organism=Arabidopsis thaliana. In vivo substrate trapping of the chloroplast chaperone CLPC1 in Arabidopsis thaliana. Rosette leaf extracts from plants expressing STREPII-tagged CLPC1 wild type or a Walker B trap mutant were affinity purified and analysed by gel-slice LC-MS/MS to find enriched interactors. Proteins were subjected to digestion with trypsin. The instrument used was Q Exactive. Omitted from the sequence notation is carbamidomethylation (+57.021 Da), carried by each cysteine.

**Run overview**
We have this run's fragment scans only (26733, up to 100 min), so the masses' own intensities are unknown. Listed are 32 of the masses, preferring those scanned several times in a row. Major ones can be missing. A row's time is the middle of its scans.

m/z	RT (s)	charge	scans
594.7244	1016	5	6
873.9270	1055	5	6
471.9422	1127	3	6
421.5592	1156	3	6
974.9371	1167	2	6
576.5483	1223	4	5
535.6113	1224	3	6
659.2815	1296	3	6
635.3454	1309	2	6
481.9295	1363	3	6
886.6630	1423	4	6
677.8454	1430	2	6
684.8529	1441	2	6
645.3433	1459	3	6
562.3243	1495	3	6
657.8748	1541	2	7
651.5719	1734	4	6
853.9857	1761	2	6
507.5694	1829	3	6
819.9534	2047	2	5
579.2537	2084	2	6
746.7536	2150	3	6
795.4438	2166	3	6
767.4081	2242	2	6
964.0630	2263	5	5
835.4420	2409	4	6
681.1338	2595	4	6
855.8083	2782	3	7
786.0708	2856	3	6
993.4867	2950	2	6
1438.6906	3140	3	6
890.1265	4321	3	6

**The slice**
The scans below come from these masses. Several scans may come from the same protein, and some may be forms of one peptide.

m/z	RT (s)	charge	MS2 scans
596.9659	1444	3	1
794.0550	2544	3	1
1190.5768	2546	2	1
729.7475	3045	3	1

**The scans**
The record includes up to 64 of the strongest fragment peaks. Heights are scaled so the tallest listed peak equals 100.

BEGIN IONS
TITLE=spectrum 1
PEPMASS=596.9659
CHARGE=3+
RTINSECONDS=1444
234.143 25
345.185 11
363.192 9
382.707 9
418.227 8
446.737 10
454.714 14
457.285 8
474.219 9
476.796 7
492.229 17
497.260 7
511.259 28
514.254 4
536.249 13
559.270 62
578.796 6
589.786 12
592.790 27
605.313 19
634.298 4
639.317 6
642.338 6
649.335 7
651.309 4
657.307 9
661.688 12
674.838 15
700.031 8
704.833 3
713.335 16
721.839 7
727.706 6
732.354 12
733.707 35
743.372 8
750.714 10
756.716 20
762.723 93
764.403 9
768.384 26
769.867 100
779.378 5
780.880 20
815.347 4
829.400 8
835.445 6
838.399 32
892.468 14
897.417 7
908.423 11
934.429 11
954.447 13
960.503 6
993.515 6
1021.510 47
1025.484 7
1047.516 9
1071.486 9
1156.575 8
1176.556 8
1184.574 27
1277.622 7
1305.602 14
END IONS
Fragment ions:
234.143	y2 +SK
363.192	y3 +E
492.229	y4 +E
605.313	y5 +L
768.384	y6 +Y
897.417	y7 +E
954.447	y8 +G
1025.484	y9 +A
713.335	y12++ +RDE
769.867	y13++ +L
838.399	y14++ +H
559.270	y14+++
764.403	b6
382.707	b6++
835.445	b7 +A
418.227	b7++
892.468	b8 +G
446.737	b8++
1021.510	b9 +E
511.259	b9++
1184.574	b10 +Y
592.790	b10++
649.335	b11++ +L
474.219	y4-H2O
829.400	y14-H2O++
993.515	a9
1156.575	a10
Assignment: LHLRDEAGEYLEESK
Probability: 99%
Protein: Endoplasmin homolog (HSP90-7, Q9STX5)

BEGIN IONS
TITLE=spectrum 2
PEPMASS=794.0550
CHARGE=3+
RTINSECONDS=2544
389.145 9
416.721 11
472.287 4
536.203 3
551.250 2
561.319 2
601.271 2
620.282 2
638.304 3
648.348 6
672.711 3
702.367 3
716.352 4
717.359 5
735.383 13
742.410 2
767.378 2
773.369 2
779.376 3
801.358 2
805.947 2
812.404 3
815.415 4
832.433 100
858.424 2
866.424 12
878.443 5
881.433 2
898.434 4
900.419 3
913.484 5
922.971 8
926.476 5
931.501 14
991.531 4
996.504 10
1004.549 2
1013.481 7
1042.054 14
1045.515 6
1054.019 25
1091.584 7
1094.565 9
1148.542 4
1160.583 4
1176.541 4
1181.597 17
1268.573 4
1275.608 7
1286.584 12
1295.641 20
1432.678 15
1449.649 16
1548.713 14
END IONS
Fragment ions:
561.319	y4
648.348	y5 +S
735.383	y6 +S
832.433	y7 +P
416.721	y7++
931.501	y8 +V
1094.565	y9 +Y
1181.597	y10 +S
1295.641	y11 +N
866.424	y15++
922.971	y16++ +L
996.504	y17++ +F
1054.019	y18++ +D
389.145	b3 +SWD
1286.584	b11
1449.649	b12 +Y
1548.713	b13 +V
913.484	y8-H2O
1045.515	y18-NH3++
1268.573	b11-H2O
Assignment: SWDFLGLEHNSYVPSSSIWR
Probability: 99%
Protein: Subtilisin-like protease SBT5.3 (AIR3, Q9ZSP5)

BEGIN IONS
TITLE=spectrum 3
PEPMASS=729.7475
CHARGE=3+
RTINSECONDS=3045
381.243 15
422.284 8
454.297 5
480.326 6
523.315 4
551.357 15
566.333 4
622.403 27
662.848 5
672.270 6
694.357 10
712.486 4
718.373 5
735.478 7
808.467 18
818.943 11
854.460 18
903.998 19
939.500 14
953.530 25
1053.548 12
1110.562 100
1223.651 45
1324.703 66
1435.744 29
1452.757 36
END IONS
Fragment ions:
422.284	y3 +FKK
808.467	y7
939.500	y8 +M
1053.548	y9 +N
1110.562	y10 +G
1223.651	y11 +L
1324.703	y12 +T
662.848	y12++
1452.757	y13 +Q
818.943	y15++ +AI
854.460	y16++ +A
903.998	y17++ +V
953.530	y18++ +V
480.326	b5
551.357	b6 +A
622.403	b7 +A
735.478	b8 +I
1435.744	y13-NH3
718.373	y13-NH3++
Assignment: APLVVAAIQTLGNMGESLFKK
Probability: 99%
Protein: Brefeldin A-inhibited guanine nucleotide-exchange protein 3 (BIG3, Q9LPC5)

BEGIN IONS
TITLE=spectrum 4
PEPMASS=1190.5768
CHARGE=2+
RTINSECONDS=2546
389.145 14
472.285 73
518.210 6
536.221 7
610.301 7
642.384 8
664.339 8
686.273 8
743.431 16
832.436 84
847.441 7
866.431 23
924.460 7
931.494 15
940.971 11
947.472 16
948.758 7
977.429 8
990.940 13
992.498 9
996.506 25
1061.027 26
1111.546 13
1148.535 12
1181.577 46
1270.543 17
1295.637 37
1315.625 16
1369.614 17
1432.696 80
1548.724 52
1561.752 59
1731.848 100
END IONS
The same neutral mass as scan 2, at another charge and at about the same time. The peaks in common include that scan's b3, b13, y7, y8, y10, y11, y15++ and y17++.
Fragment ions:
832.436	y7
931.494	y8 +V
1181.577	y10 +SY
1295.637	y11 +N
1432.696	y12 +H
1561.752	y13 +E
1731.848	y15 +GL
866.431	y15++
996.506	y17++ +FL
389.145	b3 +SWD
536.221	b4 +F
1548.724	b13
518.210	b4-H2O
Assignment: SWDFLGLEHNSYVPSSSIWR
Probability: 90%
Protein: Subtilisin-like protease SBT5.3 (AIR3, Q9ZSP5)

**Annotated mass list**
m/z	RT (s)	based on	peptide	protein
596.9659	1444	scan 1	LHLRDEAGEYLEESK	HSP90-7
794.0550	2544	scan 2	SWDFLGLEHNSYVPSSSIWR	AIR3
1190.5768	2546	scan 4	SWDFLGLEHNSYVPSSSIWR	AIR3
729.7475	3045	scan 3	APLVVAAIQTLGNMGESLFKK	BIG3